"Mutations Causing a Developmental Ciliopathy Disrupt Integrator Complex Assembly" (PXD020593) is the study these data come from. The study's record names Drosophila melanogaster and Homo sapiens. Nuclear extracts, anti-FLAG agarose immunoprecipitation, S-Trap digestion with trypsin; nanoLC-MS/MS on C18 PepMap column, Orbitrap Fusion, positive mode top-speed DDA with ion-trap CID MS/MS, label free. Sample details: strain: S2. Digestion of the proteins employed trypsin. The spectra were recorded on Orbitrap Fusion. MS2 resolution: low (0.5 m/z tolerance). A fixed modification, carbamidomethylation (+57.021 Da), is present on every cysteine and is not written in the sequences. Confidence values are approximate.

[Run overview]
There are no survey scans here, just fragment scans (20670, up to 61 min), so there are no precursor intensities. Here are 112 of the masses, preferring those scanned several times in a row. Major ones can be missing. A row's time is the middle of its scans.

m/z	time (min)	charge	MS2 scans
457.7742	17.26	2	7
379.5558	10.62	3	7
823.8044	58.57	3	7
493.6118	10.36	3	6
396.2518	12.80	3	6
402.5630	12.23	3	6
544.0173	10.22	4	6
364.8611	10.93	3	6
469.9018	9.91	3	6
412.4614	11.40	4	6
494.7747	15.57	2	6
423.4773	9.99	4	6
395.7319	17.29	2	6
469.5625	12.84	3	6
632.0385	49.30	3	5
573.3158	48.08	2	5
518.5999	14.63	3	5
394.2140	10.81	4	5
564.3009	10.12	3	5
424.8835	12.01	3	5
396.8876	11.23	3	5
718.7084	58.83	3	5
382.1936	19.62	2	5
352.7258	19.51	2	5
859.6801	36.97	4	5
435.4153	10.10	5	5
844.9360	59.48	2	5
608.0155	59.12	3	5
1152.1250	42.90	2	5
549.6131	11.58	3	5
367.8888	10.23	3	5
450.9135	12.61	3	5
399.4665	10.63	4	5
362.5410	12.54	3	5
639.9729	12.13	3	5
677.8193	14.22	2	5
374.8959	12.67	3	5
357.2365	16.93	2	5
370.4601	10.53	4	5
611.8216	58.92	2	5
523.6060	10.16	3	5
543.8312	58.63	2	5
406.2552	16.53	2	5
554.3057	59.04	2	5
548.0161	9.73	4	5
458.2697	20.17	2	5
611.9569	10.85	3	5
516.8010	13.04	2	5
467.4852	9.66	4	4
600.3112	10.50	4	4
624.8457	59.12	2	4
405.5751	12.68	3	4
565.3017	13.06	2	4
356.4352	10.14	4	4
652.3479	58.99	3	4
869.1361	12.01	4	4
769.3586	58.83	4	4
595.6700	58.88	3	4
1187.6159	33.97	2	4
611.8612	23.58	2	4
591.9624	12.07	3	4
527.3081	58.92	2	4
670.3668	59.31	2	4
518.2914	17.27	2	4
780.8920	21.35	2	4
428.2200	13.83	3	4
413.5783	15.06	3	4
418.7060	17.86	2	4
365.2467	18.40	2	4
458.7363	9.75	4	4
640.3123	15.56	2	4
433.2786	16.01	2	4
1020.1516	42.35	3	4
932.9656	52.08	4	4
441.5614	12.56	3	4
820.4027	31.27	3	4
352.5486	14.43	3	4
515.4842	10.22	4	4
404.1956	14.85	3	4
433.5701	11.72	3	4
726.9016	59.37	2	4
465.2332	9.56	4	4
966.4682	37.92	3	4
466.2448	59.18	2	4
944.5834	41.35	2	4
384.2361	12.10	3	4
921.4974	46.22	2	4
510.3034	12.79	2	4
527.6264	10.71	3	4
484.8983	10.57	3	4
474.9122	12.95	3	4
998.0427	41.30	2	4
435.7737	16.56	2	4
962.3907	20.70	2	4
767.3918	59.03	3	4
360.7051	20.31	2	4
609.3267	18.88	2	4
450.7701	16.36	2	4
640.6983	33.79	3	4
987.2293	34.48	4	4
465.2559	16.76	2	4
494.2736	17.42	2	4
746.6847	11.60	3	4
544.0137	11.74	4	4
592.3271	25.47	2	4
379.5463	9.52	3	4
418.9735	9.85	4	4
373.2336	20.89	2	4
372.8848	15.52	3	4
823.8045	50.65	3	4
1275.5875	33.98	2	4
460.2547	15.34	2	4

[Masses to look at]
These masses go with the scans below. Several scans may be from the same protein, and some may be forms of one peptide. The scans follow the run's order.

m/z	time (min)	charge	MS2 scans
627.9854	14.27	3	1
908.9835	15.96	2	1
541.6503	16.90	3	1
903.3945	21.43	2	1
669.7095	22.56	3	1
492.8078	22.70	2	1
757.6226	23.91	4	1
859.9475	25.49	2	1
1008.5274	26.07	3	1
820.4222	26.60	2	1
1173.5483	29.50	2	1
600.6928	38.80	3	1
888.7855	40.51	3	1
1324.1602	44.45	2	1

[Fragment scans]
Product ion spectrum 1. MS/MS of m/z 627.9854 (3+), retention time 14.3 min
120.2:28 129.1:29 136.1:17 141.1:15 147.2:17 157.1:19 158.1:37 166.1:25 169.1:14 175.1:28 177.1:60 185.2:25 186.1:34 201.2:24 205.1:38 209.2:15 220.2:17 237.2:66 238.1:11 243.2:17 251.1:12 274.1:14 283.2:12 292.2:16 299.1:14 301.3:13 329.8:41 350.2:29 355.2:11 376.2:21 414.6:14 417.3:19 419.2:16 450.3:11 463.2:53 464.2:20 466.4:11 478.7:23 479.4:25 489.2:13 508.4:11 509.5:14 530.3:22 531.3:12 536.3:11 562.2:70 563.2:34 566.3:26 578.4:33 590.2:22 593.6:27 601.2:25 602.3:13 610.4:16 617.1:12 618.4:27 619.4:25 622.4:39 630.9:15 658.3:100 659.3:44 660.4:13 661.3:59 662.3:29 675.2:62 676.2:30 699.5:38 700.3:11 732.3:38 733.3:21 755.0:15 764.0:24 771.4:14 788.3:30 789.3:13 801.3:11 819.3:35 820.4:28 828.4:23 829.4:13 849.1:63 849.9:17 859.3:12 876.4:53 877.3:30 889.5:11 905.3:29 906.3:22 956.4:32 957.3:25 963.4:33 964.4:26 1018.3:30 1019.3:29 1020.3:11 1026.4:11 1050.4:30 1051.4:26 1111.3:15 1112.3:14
Possible identities:
  NAGLEHEDSTGLGALNKR, probability 0.99
Source protein: Hat-trick, isoform D (htk, Q9VWP5)
Fragment matches: {"175.1": "y1", "417.3": "y3", "530.3": "y4", "601.2": "y5", "658.3": "y6", "329.8": "y6 2+", "771.4": "y7", "828.4": "y8", "630.9": "y12 2+", "699.5": "y13 2+", "764.0": "y14 2+", "849.1": "y16 2+", "186.1": "b2", "243.2": "b3", "376.2": "b7 2+", "157.1": "y1-H2O", "169.1": "b2-NH3", "158.1": "a2", "566.3": "y11 2+ or y16 3+", "602.3": "y5 isotope", "659.3": "y6 isotope", "829.4": "y8 isotope"}

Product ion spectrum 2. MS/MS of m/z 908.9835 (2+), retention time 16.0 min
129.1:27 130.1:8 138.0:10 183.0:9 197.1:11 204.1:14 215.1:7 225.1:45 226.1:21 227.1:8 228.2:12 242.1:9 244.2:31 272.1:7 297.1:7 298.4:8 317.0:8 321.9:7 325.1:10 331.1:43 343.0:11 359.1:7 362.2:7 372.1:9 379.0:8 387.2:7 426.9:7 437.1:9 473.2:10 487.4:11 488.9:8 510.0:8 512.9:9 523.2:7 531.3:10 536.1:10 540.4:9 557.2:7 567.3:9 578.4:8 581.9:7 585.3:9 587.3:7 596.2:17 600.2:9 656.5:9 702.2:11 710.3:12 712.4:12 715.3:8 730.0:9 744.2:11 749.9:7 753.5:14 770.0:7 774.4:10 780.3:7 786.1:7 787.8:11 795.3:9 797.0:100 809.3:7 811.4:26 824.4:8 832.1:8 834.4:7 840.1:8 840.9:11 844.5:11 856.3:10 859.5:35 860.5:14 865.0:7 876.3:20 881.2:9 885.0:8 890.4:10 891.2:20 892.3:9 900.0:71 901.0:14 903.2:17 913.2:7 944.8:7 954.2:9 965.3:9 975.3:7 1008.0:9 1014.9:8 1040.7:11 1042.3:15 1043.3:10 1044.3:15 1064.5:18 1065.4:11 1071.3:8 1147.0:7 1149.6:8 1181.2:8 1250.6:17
Possible identities:
  HSPGSTPNSQAPVLISPK, probability 0.99
Source protein: Hat-trick, isoform D (htk, Q9VWP5)
Fragment matches: {"244.2": "y2", "331.1": "y3", "557.2": "y5", "656.5": "y6", "753.5": "y7", "824.4": "y8", "1250.6": "y12", "797.0": "y16 2+", "225.1": "b2", "567.3": "b6", "1064.5": "b11", "129.1": "y1-H2O", "362.2": "b4-NH3", "197.1": "a2", "900.0": "precursor-H2O 2+", "1065.4": "b11 isotope"}

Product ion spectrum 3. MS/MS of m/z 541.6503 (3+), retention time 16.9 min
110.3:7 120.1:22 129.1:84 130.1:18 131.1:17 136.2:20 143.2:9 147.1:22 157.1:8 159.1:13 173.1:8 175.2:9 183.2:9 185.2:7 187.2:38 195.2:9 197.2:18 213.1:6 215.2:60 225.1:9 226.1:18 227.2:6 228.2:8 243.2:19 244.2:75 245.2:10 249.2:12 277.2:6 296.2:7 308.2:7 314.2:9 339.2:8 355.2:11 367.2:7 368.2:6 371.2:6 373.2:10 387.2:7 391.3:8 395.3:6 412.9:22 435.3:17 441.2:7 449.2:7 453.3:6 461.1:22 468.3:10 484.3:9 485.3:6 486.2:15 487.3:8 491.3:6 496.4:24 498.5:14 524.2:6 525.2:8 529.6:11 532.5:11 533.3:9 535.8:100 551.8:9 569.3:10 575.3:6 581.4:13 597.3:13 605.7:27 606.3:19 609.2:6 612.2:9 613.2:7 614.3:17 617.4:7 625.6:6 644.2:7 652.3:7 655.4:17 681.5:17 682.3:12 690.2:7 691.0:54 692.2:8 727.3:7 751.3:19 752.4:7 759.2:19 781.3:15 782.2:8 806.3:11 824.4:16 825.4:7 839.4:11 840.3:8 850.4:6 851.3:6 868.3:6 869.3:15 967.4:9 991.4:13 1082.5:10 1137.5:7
Possible identities:
  ELAVKEEPLKIEPK, probability 0.99
Source protein: Hat-trick, isoform D (htk, Q9VWP5)
Fragment matches: {"147.1": "y1", "244.2": "y2", "373.2": "y3", "187.2": "y3 2+", "486.2": "y4", "614.3": "y5", "727.3": "y6", "824.4": "y7", "412.9": "y7 2+", "1082.5": "y9", "606.3": "y10 2+", "655.4": "y11 2+", "691.0": "y12 2+", "243.2": "b2", "314.2": "b3", "1137.5": "b10", "569.3": "b10 2+", "129.1": "y1-H2O", "225.1": "b2-H2O", "296.2": "b3-H2O", "395.3": "b4-H2O", "524.2": "b5-NH3", "652.3": "b6-H2O", "391.3": "b7-H2O 2+", "496.4": "b9-H2O 2+", "215.2": "a2", "468.3": "y4-H2O or y8-H2O 2+", "535.8": "precursor-H2O 3+", "825.4": "y7 isotope"}

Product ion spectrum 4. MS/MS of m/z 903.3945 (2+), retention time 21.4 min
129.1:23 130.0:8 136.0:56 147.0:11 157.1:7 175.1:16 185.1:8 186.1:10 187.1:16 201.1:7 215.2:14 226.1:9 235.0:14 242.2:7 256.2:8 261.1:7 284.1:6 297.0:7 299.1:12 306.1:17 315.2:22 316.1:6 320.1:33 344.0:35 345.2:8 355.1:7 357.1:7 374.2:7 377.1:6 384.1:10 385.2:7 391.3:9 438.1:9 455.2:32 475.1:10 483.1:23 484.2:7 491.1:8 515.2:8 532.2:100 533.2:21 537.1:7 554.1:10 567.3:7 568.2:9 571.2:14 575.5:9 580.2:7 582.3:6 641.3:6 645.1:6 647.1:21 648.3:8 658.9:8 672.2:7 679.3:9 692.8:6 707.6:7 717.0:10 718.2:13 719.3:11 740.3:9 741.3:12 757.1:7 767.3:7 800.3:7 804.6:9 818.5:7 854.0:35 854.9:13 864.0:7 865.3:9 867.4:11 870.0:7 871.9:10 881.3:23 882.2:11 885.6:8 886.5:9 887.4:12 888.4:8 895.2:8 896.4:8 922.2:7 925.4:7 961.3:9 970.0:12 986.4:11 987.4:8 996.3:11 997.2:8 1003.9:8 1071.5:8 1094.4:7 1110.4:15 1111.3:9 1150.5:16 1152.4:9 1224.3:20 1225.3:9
Possible identities:
  VGYYVNNDYADPEMR, probability 0.99
Source protein: Histone chaperone asf1 (asf1, Q9V464)
Fragment matches: {"175.1": "y1", "306.1": "y2", "532.2": "y4", "647.1": "y5", "718.2": "y6", "881.3": "y7", "996.3": "y8", "1110.4": "y9", "1224.3": "y10", "854.0": "y14 2+", "320.1": "b3", "483.1": "b4", "582.3": "b5", "925.4": "b8", "515.2": "y4-NH3", "679.3": "b6-NH3", "1071.5": "b9-NH3", "129.1": "a2", "455.2": "a4", "554.1": "a5", "136.0": "imm(Y)", "484.2": "b4 isotope", "533.2": "y4 isotope", "648.3": "y5 isotope", "882.2": "y7 isotope", "997.2": "y8 isotope", "1111.3": "y9 isotope", "1225.3": "y10 isotope"}

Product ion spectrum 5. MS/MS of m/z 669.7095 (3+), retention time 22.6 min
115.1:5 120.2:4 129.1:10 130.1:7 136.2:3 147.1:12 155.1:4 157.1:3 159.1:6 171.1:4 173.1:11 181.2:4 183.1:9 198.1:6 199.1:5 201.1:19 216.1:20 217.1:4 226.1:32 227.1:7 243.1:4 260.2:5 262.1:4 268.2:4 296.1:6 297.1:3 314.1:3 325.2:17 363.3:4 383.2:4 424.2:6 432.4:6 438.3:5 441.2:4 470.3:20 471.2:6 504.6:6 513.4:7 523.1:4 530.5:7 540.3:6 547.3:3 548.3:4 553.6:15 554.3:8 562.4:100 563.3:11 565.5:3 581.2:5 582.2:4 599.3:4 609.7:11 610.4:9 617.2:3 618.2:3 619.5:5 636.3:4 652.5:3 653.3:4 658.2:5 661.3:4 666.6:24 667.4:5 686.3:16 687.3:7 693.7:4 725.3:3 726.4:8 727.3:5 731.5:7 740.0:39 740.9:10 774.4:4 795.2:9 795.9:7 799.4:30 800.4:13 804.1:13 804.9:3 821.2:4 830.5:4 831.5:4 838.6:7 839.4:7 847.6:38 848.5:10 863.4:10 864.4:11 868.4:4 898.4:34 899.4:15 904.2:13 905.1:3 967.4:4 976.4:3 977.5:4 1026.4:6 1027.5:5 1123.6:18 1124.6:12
Possible identities:
  EALSQFINQIHGRPVAVK, probability 0.99
Source protein: U6 snRNA-associated Sm-like protein LSm6 (Dmel\CG9344, Q9W2P5)
Fragment matches: {"147.1": "y1", "513.4": "y5", "726.4": "y7", "863.4": "y8", "609.7": "y11 2+", "666.6": "y12 2+", "740.0": "y13 2+", "804.1": "y14 2+", "847.6": "y15 2+", "904.2": "y16 2+", "201.1": "b2", "314.1": "b3", "129.1": "y1-H2O", "183.1": "b2-H2O", "296.1": "b3-H2O", "383.2": "b4-H2O", "173.1": "a2", "120.2": "imm(F)", "727.3": "y7 isotope"}

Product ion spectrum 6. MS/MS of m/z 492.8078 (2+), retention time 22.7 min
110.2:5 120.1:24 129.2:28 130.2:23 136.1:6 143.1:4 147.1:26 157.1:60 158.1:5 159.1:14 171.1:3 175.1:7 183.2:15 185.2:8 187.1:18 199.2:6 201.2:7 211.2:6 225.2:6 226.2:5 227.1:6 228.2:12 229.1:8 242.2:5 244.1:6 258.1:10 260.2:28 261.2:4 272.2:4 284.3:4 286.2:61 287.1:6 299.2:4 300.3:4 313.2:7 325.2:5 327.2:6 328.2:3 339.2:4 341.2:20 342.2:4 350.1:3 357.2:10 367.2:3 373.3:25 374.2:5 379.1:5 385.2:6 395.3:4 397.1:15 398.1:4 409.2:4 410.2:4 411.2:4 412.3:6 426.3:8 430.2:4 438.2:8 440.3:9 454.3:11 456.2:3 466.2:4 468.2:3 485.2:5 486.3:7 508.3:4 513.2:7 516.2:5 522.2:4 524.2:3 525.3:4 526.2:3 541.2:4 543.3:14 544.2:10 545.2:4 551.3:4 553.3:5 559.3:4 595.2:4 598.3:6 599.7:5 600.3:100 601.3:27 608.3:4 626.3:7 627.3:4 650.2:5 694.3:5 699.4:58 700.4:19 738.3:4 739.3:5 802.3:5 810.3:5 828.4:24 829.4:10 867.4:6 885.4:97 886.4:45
Possible identities:
  VGEVGGLLLK, probability 0.99
Source protein: Hat-trick, isoform D (htk, Q9VWP5)
Fragment matches: {"147.1": "y1", "260.2": "y2", "373.3": "y3", "486.3": "y4", "543.3": "y5", "600.3": "y6", "699.4": "y7", "828.4": "y8", "885.4": "y9", "157.1": "b2", "286.2": "b3", "385.2": "b4", "367.2": "b4-H2O", "258.1": "a3", "357.2": "a4", "129.2": "a2 or y1-H2O", "374.2": "y3 isotope", "601.3": "y6 isotope", "700.4": "y7 isotope", "829.4": "y8 isotope", "886.4": "y9 isotope"}

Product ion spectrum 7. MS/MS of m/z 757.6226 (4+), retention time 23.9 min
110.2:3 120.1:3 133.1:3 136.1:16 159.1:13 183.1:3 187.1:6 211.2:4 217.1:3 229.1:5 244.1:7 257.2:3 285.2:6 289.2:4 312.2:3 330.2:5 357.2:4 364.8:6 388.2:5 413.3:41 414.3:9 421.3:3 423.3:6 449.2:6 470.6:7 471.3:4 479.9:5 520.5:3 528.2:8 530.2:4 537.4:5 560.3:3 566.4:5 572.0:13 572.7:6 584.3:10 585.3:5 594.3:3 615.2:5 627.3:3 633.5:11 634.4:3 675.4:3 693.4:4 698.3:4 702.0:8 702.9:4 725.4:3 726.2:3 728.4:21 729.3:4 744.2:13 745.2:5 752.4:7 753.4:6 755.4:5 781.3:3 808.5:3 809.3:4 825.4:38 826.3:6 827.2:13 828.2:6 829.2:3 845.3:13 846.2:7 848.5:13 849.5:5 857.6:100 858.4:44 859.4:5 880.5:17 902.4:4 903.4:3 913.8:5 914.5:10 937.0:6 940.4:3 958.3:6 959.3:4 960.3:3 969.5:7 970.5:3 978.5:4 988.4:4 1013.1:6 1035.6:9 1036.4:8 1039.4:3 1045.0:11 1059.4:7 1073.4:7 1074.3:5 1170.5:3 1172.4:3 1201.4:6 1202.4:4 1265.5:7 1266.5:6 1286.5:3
Possible identities:
  HFNESETLDQLPLTHPEHFGNPVVGGR, probability 0.99
Source protein: Hat-trick, isoform D (htk, Q9VWP5)
Fragment matches: {"289.2": "y3", "388.2": "y4", "584.3": "y6", "698.3": "y7", "755.4": "y8", "902.4": "y9", "1039.4": "y10", "1265.5": "y12", "633.5": "y12 2+", "857.6": "y16 2+", "572.0": "y16 3+", "1035.6": "y19 2+", "728.4": "y20 3+", "285.2": "b2", "528.2": "b4", "615.2": "b5", "744.2": "b6", "845.3": "b7", "958.3": "b8", "1073.4": "b9", "1201.4": "b10", "848.5": "y16-H2O 2+", "827.2": "b7-H2O", "257.2": "a2", "120.1": "imm(F)", "585.3": "y6 isotope", "745.2": "b6 isotope", "828.2": "b7-H2O isotope", "846.2": "b7 isotope", "903.4": "y9 isotope", "959.3": "b8 isotope", "1074.3": "b9 isotope", "1202.4": "b10 isotope", "1266.5": "y12 isotope"}

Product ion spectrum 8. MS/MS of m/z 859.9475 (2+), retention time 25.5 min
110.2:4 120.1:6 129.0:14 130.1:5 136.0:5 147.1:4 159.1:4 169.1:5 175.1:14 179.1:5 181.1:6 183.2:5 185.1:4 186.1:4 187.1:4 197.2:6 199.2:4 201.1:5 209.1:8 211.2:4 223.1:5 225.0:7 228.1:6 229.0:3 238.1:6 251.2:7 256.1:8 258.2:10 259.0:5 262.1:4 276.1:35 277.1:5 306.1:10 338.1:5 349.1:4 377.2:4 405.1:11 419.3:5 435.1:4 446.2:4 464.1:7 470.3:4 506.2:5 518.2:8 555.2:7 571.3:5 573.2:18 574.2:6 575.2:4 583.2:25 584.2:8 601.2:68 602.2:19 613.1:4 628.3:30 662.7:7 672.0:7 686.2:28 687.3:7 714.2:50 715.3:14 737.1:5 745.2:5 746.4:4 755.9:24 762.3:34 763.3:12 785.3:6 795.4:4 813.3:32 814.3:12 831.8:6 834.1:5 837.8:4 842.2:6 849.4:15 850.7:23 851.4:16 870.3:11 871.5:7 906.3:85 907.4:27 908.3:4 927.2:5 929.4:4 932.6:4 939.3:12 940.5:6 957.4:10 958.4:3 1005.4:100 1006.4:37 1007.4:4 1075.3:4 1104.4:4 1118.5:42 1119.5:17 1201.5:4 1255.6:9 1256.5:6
Possible identities:
  [Gln->pyro-Glu]-QPPASHIVGSPFIETR, probability 0.99
Source protein: Hat-trick, isoform D (htk, Q9VWP5)
Fragment matches: {"175.1": "y1", "276.1": "y2", "405.1": "y3", "518.2": "y4", "762.3": "y6", "849.4": "y7", "906.3": "y8", "1005.4": "y9", "1118.5": "y10", "1255.6": "y11", "628.3": "y11 2+", "755.9": "y14 2+", "209.1": "b2", "306.1": "b3", "377.2": "b4", "464.1": "b5", "601.2": "b6", "714.2": "b7", "813.3": "b8", "870.3": "b9", "957.4": "b10", "1201.5": "b12", "258.2": "y2-H2O", "446.2": "b5-H2O", "583.2": "b6-H2O", "939.3": "b10-H2O", "181.1": "a2", "349.1": "a4", "573.2": "a6", "686.2": "a7", "785.3": "a8", "850.7": "precursor-H2O 2+", "120.1": "imm(F)", "602.2": "b6 isotope", "715.3": "b7 isotope", "763.3": "y6 isotope", "814.3": "b8 isotope", "907.4": "y8 isotope", "958.4": "b10 isotope", "1006.4": "y9 isotope", "1119.5": "y10 isotope", "1256.5": "y11 isotope"}

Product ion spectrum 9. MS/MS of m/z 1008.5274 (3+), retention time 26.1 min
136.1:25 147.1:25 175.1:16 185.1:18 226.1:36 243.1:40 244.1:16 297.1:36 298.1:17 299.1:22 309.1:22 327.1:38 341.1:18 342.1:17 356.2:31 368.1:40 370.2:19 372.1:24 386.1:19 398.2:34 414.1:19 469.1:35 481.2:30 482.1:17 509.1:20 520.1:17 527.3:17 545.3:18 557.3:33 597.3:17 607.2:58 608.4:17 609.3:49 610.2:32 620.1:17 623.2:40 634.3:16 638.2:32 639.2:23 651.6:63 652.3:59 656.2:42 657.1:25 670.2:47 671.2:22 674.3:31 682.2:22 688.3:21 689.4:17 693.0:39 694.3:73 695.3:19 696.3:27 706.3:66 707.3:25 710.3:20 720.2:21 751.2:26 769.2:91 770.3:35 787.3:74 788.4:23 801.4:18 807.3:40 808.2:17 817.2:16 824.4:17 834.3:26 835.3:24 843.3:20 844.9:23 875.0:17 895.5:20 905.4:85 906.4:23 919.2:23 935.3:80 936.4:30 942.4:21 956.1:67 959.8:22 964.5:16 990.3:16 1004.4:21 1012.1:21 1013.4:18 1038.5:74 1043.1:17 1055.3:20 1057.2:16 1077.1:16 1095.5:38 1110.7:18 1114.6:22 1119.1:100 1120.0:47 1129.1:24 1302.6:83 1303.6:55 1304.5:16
Possible identities:
  LEISSGTVPGATPGAAALQPSNVAQVSSSGAAK, probability 0.99
Source protein: Hat-trick, isoform D (htk, Q9VWP5)
Fragment matches: {"147.1": "y1", "520.1": "y6", "607.2": "y7", "706.3": "y8", "834.3": "y9", "905.4": "y10", "1004.4": "y11", "1302.6": "y14", "843.3": "y18 2+", "956.1": "y21 2+", "1119.1": "y25 2+", "243.1": "b2", "356.2": "b3", "688.3": "b7", "787.3": "b8", "696.3": "b16-H2O 2+", "1095.5": "b24 2+ or b12-H2O", "608.4": "y7 isotope", "707.3": "y8 isotope", "788.4": "b8 isotope", "906.4": "y10 isotope", "1303.6": "y14 isotope"}

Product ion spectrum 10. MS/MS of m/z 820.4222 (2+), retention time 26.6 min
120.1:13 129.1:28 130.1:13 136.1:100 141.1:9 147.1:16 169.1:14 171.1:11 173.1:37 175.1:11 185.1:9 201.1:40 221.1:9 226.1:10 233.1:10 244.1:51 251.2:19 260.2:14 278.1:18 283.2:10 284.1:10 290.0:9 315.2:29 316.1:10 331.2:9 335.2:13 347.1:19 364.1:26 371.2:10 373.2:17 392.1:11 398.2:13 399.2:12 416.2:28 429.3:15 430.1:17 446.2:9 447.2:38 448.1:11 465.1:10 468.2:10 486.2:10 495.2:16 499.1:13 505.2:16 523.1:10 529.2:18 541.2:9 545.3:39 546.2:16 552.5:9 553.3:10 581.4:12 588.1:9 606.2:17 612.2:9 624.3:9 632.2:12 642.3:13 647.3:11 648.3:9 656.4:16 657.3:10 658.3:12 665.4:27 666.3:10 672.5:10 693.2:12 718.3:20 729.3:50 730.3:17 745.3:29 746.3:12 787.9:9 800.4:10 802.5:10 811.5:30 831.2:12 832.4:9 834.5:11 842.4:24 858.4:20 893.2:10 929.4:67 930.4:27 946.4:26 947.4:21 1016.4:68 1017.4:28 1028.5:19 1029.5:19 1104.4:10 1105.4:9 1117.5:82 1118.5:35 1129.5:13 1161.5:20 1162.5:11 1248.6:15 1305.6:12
Possible identities:
  GGYGGMTSSISLLTAPK, probability 0.99
Source protein: Hat-trick, isoform D (htk, Q9VWP5)
Fragment matches: {"147.1": "y1", "244.1": "y2", "315.2": "y3", "416.2": "y4", "529.2": "y5", "642.3": "y6", "729.3": "y7", "842.4": "y8", "929.4": "y9", "1016.4": "y10", "1117.5": "y11", "1248.6": "y12", "1305.6": "y13", "278.1": "b3", "335.2": "b4", "392.1": "b5", "523.1": "b6", "398.2": "y4-H2O", "505.2": "b6-H2O", "606.2": "b7-H2O", "693.2": "b8-H2O", "364.1": "a5", "495.2": "a6", "624.3": "y6-H2O or b7", "811.5": "precursor-H2O 2+", "136.1": "imm(Y)", "730.3": "y7 isotope", "930.4": "y9 isotope", "1017.4": "y10 isotope", "1118.5": "y11 isotope"}

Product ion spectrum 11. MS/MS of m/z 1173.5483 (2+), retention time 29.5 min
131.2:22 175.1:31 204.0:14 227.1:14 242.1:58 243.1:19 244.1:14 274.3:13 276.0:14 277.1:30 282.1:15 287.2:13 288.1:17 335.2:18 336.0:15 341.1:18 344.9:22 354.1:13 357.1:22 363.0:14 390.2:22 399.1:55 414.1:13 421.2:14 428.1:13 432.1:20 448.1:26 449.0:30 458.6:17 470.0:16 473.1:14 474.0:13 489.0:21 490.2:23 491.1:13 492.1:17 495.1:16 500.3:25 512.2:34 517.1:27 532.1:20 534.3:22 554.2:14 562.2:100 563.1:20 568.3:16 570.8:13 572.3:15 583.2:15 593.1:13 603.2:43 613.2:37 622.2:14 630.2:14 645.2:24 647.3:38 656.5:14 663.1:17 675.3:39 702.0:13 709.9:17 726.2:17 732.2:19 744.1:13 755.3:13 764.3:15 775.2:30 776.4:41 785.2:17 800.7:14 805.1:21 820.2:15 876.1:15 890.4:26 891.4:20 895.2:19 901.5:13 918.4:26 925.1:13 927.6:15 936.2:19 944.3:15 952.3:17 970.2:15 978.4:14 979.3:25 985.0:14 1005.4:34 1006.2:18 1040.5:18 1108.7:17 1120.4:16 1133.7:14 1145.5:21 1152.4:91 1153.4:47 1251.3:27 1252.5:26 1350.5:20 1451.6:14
Possible identities:
  IQDCSQYTVVFDDGDITTLR, probability 0.99
Source protein: Hat-trick, isoform D (htk, Q9VWP5)
Fragment matches: {"175.1": "y1", "288.1": "y2", "490.2": "y4", "603.2": "y5", "775.2": "y7", "890.4": "y8", "1005.4": "y9", "1152.4": "y10", "1350.5": "y12", "1451.6": "y13", "726.2": "y13 2+", "242.1": "b2", "357.1": "b3", "517.1": "b4", "732.2": "b6", "895.2": "b7", "978.4": "b8-H2O", "979.3": "b8-NH3", "489.0": "a4", "1006.2": "y9 isotope", "1153.4": "y10 isotope"}

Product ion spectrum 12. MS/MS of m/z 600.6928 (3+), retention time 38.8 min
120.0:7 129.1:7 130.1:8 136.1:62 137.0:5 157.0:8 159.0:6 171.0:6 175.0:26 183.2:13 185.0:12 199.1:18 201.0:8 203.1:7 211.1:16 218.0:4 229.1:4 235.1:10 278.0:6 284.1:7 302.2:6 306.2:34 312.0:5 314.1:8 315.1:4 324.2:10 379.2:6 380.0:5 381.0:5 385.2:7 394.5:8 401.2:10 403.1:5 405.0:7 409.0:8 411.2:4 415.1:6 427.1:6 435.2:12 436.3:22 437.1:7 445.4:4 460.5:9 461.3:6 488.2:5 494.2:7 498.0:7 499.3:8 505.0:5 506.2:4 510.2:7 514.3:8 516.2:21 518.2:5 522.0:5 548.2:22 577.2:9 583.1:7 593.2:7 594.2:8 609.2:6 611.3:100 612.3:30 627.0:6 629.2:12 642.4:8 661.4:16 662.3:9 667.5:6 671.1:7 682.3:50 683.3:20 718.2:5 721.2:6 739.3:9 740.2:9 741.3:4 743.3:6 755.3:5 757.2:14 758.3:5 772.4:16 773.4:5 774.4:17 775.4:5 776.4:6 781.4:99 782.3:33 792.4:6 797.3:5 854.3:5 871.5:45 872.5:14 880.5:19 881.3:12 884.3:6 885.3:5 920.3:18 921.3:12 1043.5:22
Possible identities:
  TTEALLQYVVAPLILR, probability 0.99
Source protein: Mediator of RNA polymerase II transcription subunit 24 (MED24, Q9VSF2)
Fragment matches: {"175.0": "y1", "401.2": "y3", "201.0": "y3 2+", "514.3": "y4", "611.3": "y5", "306.2": "y5 2+", "682.3": "y6", "781.4": "y7", "880.5": "y8", "1043.5": "y9", "203.1": "b2", "403.1": "b4", "516.2": "b5", "629.2": "b6", "757.2": "b7", "920.3": "b8", "460.5": "b8 2+", "510.2": "b9 2+", "157.0": "y1-H2O", "185.0": "b2-H2O", "739.3": "b7-H2O", "136.1": "imm(Y)", "612.3": "y5 isotope", "683.3": "y6 isotope", "758.3": "b7 isotope", "782.3": "y7 isotope", "881.3": "y8 isotope", "921.3": "b8 isotope"}

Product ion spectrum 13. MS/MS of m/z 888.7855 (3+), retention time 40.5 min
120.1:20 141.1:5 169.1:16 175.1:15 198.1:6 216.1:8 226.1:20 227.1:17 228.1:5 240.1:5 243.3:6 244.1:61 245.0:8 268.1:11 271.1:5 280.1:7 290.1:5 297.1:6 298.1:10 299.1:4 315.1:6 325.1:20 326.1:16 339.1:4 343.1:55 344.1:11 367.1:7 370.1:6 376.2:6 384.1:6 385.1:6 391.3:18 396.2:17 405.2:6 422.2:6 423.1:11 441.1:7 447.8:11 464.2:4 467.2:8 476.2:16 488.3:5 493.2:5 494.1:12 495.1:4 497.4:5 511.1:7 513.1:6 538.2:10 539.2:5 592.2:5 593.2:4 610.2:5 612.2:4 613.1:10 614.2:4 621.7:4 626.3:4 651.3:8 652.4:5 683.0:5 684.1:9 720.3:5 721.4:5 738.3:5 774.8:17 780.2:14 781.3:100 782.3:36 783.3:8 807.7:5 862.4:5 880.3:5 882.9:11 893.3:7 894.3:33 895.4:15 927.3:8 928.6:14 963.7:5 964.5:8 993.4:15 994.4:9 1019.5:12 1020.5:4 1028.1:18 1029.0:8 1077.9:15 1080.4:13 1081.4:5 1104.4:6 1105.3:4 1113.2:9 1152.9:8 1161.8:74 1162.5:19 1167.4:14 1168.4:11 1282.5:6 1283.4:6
Possible identities:
  QDVPAVQAALEFLDSSVLPAHWDR, probability 0.99
Source protein: Hat-trick, isoform D (htk, Q9VWP5)
Fragment matches: {"175.1": "y1", "290.1": "y2", "476.2": "y3", "613.1": "y4", "684.1": "y5", "781.3": "y6", "391.3": "y6 2+", "894.3": "y7", "447.8": "y7 2+", "1080.4": "y9", "1167.4": "y10", "1282.5": "y11", "928.6": "y16 2+", "1028.1": "y18 2+", "1077.9": "y19 2+", "1113.2": "y20 2+", "1161.8": "y21 2+", "774.8": "y21 3+", "244.1": "b2", "343.1": "b3", "511.1": "b5", "610.2": "b6", "738.3": "b7", "880.3": "b9", "226.1": "b2-H2O", "325.1": "b3-H2O", "422.2": "b4-H2O", "423.1": "b4-NH3", "493.2": "b5-H2O", "494.1": "b5-NH3", "592.2": "b6-H2O", "720.3": "b7-H2O", "862.4": "b9-H2O", "216.1": "a2", "315.1": "a3", "993.4": "y8 or b10", "882.9": "precursor-H2O 3+", "120.1": "imm(F)", "495.1": "b5-NH3 isotope", "614.2": "y4 isotope", "782.3": "y6 isotope", "895.4": "y7 isotope", "1081.4": "y9 isotope", "1168.4": "y10 isotope"}

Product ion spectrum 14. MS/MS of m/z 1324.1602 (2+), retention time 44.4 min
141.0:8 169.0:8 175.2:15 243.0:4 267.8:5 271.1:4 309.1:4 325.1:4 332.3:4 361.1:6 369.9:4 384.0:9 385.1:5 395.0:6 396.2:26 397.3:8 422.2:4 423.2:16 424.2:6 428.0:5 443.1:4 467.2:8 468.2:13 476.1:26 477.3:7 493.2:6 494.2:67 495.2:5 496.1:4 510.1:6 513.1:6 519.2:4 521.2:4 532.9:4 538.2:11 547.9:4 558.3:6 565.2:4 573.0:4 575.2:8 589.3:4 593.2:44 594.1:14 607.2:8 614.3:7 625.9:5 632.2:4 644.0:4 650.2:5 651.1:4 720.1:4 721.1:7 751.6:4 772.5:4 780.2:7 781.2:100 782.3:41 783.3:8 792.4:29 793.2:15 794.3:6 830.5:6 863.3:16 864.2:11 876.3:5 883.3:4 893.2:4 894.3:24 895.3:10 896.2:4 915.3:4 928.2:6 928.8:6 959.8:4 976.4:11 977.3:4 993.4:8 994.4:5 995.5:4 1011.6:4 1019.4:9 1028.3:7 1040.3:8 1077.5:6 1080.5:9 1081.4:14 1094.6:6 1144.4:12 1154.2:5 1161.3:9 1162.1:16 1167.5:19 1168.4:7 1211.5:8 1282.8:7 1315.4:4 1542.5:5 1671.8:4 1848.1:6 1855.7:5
Relative to scan 13, this peptide measures about 17.03 Da lighter. The peaks in common include that scan's y1, y6, y7, y9, y10 and y21 2+. Shifted by that mass: that scan's b5 to 494.2, b6 to 593.2, b7 to 721.1, b9 to 863.3.
Possible identities:
  [Gln->pyro-Glu]-QDVPAVQAALEFLDSSVLPAHWDR, probability 0.99
Source protein: Hat-trick, isoform D (htk, Q9VWP5)
Fragment matches: {"175.2": "y1", "781.2": "y6", "894.3": "y7", "993.4": "y8", "1080.5": "y9", "1167.5": "y10", "1671.8": "y14", "1162.1": "y21 2+", "1211.5": "y22 2+", "423.2": "b4", "494.2": "b5", "593.2": "b6", "721.1": "b7", "792.4": "b8", "863.3": "b9", "876.3": "y7-H2O", "309.1": "b3-NH3", "575.2": "b6-H2O", "565.2": "a6", "476.1": "b5-H2O or y3", "976.4": "b10 or y8-NH3", "1019.4": "y18-H2O 2+ or y18-NH3 2+", "424.2": "b4 isotope", "495.2": "b5 isotope", "594.1": "b6 isotope", "782.3": "y6 isotope", "793.2": "b8 isotope", "864.2": "b9 isotope", "895.3": "y7 isotope", "994.4": "y8 isotope", "1168.4": "y10 isotope"}

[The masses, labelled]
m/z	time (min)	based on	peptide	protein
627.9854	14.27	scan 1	NAGLEHEDSTGLGALNKR	htk
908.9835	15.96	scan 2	HSPGSTPNSQAPVLISPK	htk
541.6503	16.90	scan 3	ELAVKEEPLKIEPK	htk
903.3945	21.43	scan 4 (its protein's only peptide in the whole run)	VGYYVNNDYADPEMR	asf1 (rests on one peptide)
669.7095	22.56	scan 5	EALSQFINQIHGRPVAVK	U6 snRNA-associated Sm-like protein LSm6 (Q9W2P5)
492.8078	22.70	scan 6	VGEVGGLLLK	htk
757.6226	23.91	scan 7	HFNESETLDQLPLTHPEHFGNPVVGGR	htk
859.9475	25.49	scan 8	[Gln->pyro-Glu]-QPPASHIVGSPFIETR	htk
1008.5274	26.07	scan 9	LEISSGTVPGATPGAAALQPSNVAQVSSSGAAK	htk
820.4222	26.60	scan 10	GGYGGMTSSISLLTAPK	htk
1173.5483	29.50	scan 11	IQDCSQYTVVFDDGDITTLR	htk
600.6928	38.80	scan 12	TTEALLQYVVAPLILR	MED24
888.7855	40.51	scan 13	QDVPAVQAALEFLDSSVLPAHWDR	htk
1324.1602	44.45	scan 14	[Gln->pyro-Glu]-QDVPAVQAALEFLDSSVLPAHWDR	htk

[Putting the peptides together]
- Scans 1, 2, 3, 6, 7, 8, 9, 10, 11, 13 and 14: 10 peptides of Hat-trick, isoform D (htk, Q9VWP5). These scans cover residues 87-106, 117-143, 244-267, 1134-1147, 1299-1331, 1457-1473, 1665-1680, 2052-2069, 2077-2086 and 2287-2304 of its 2486 residues.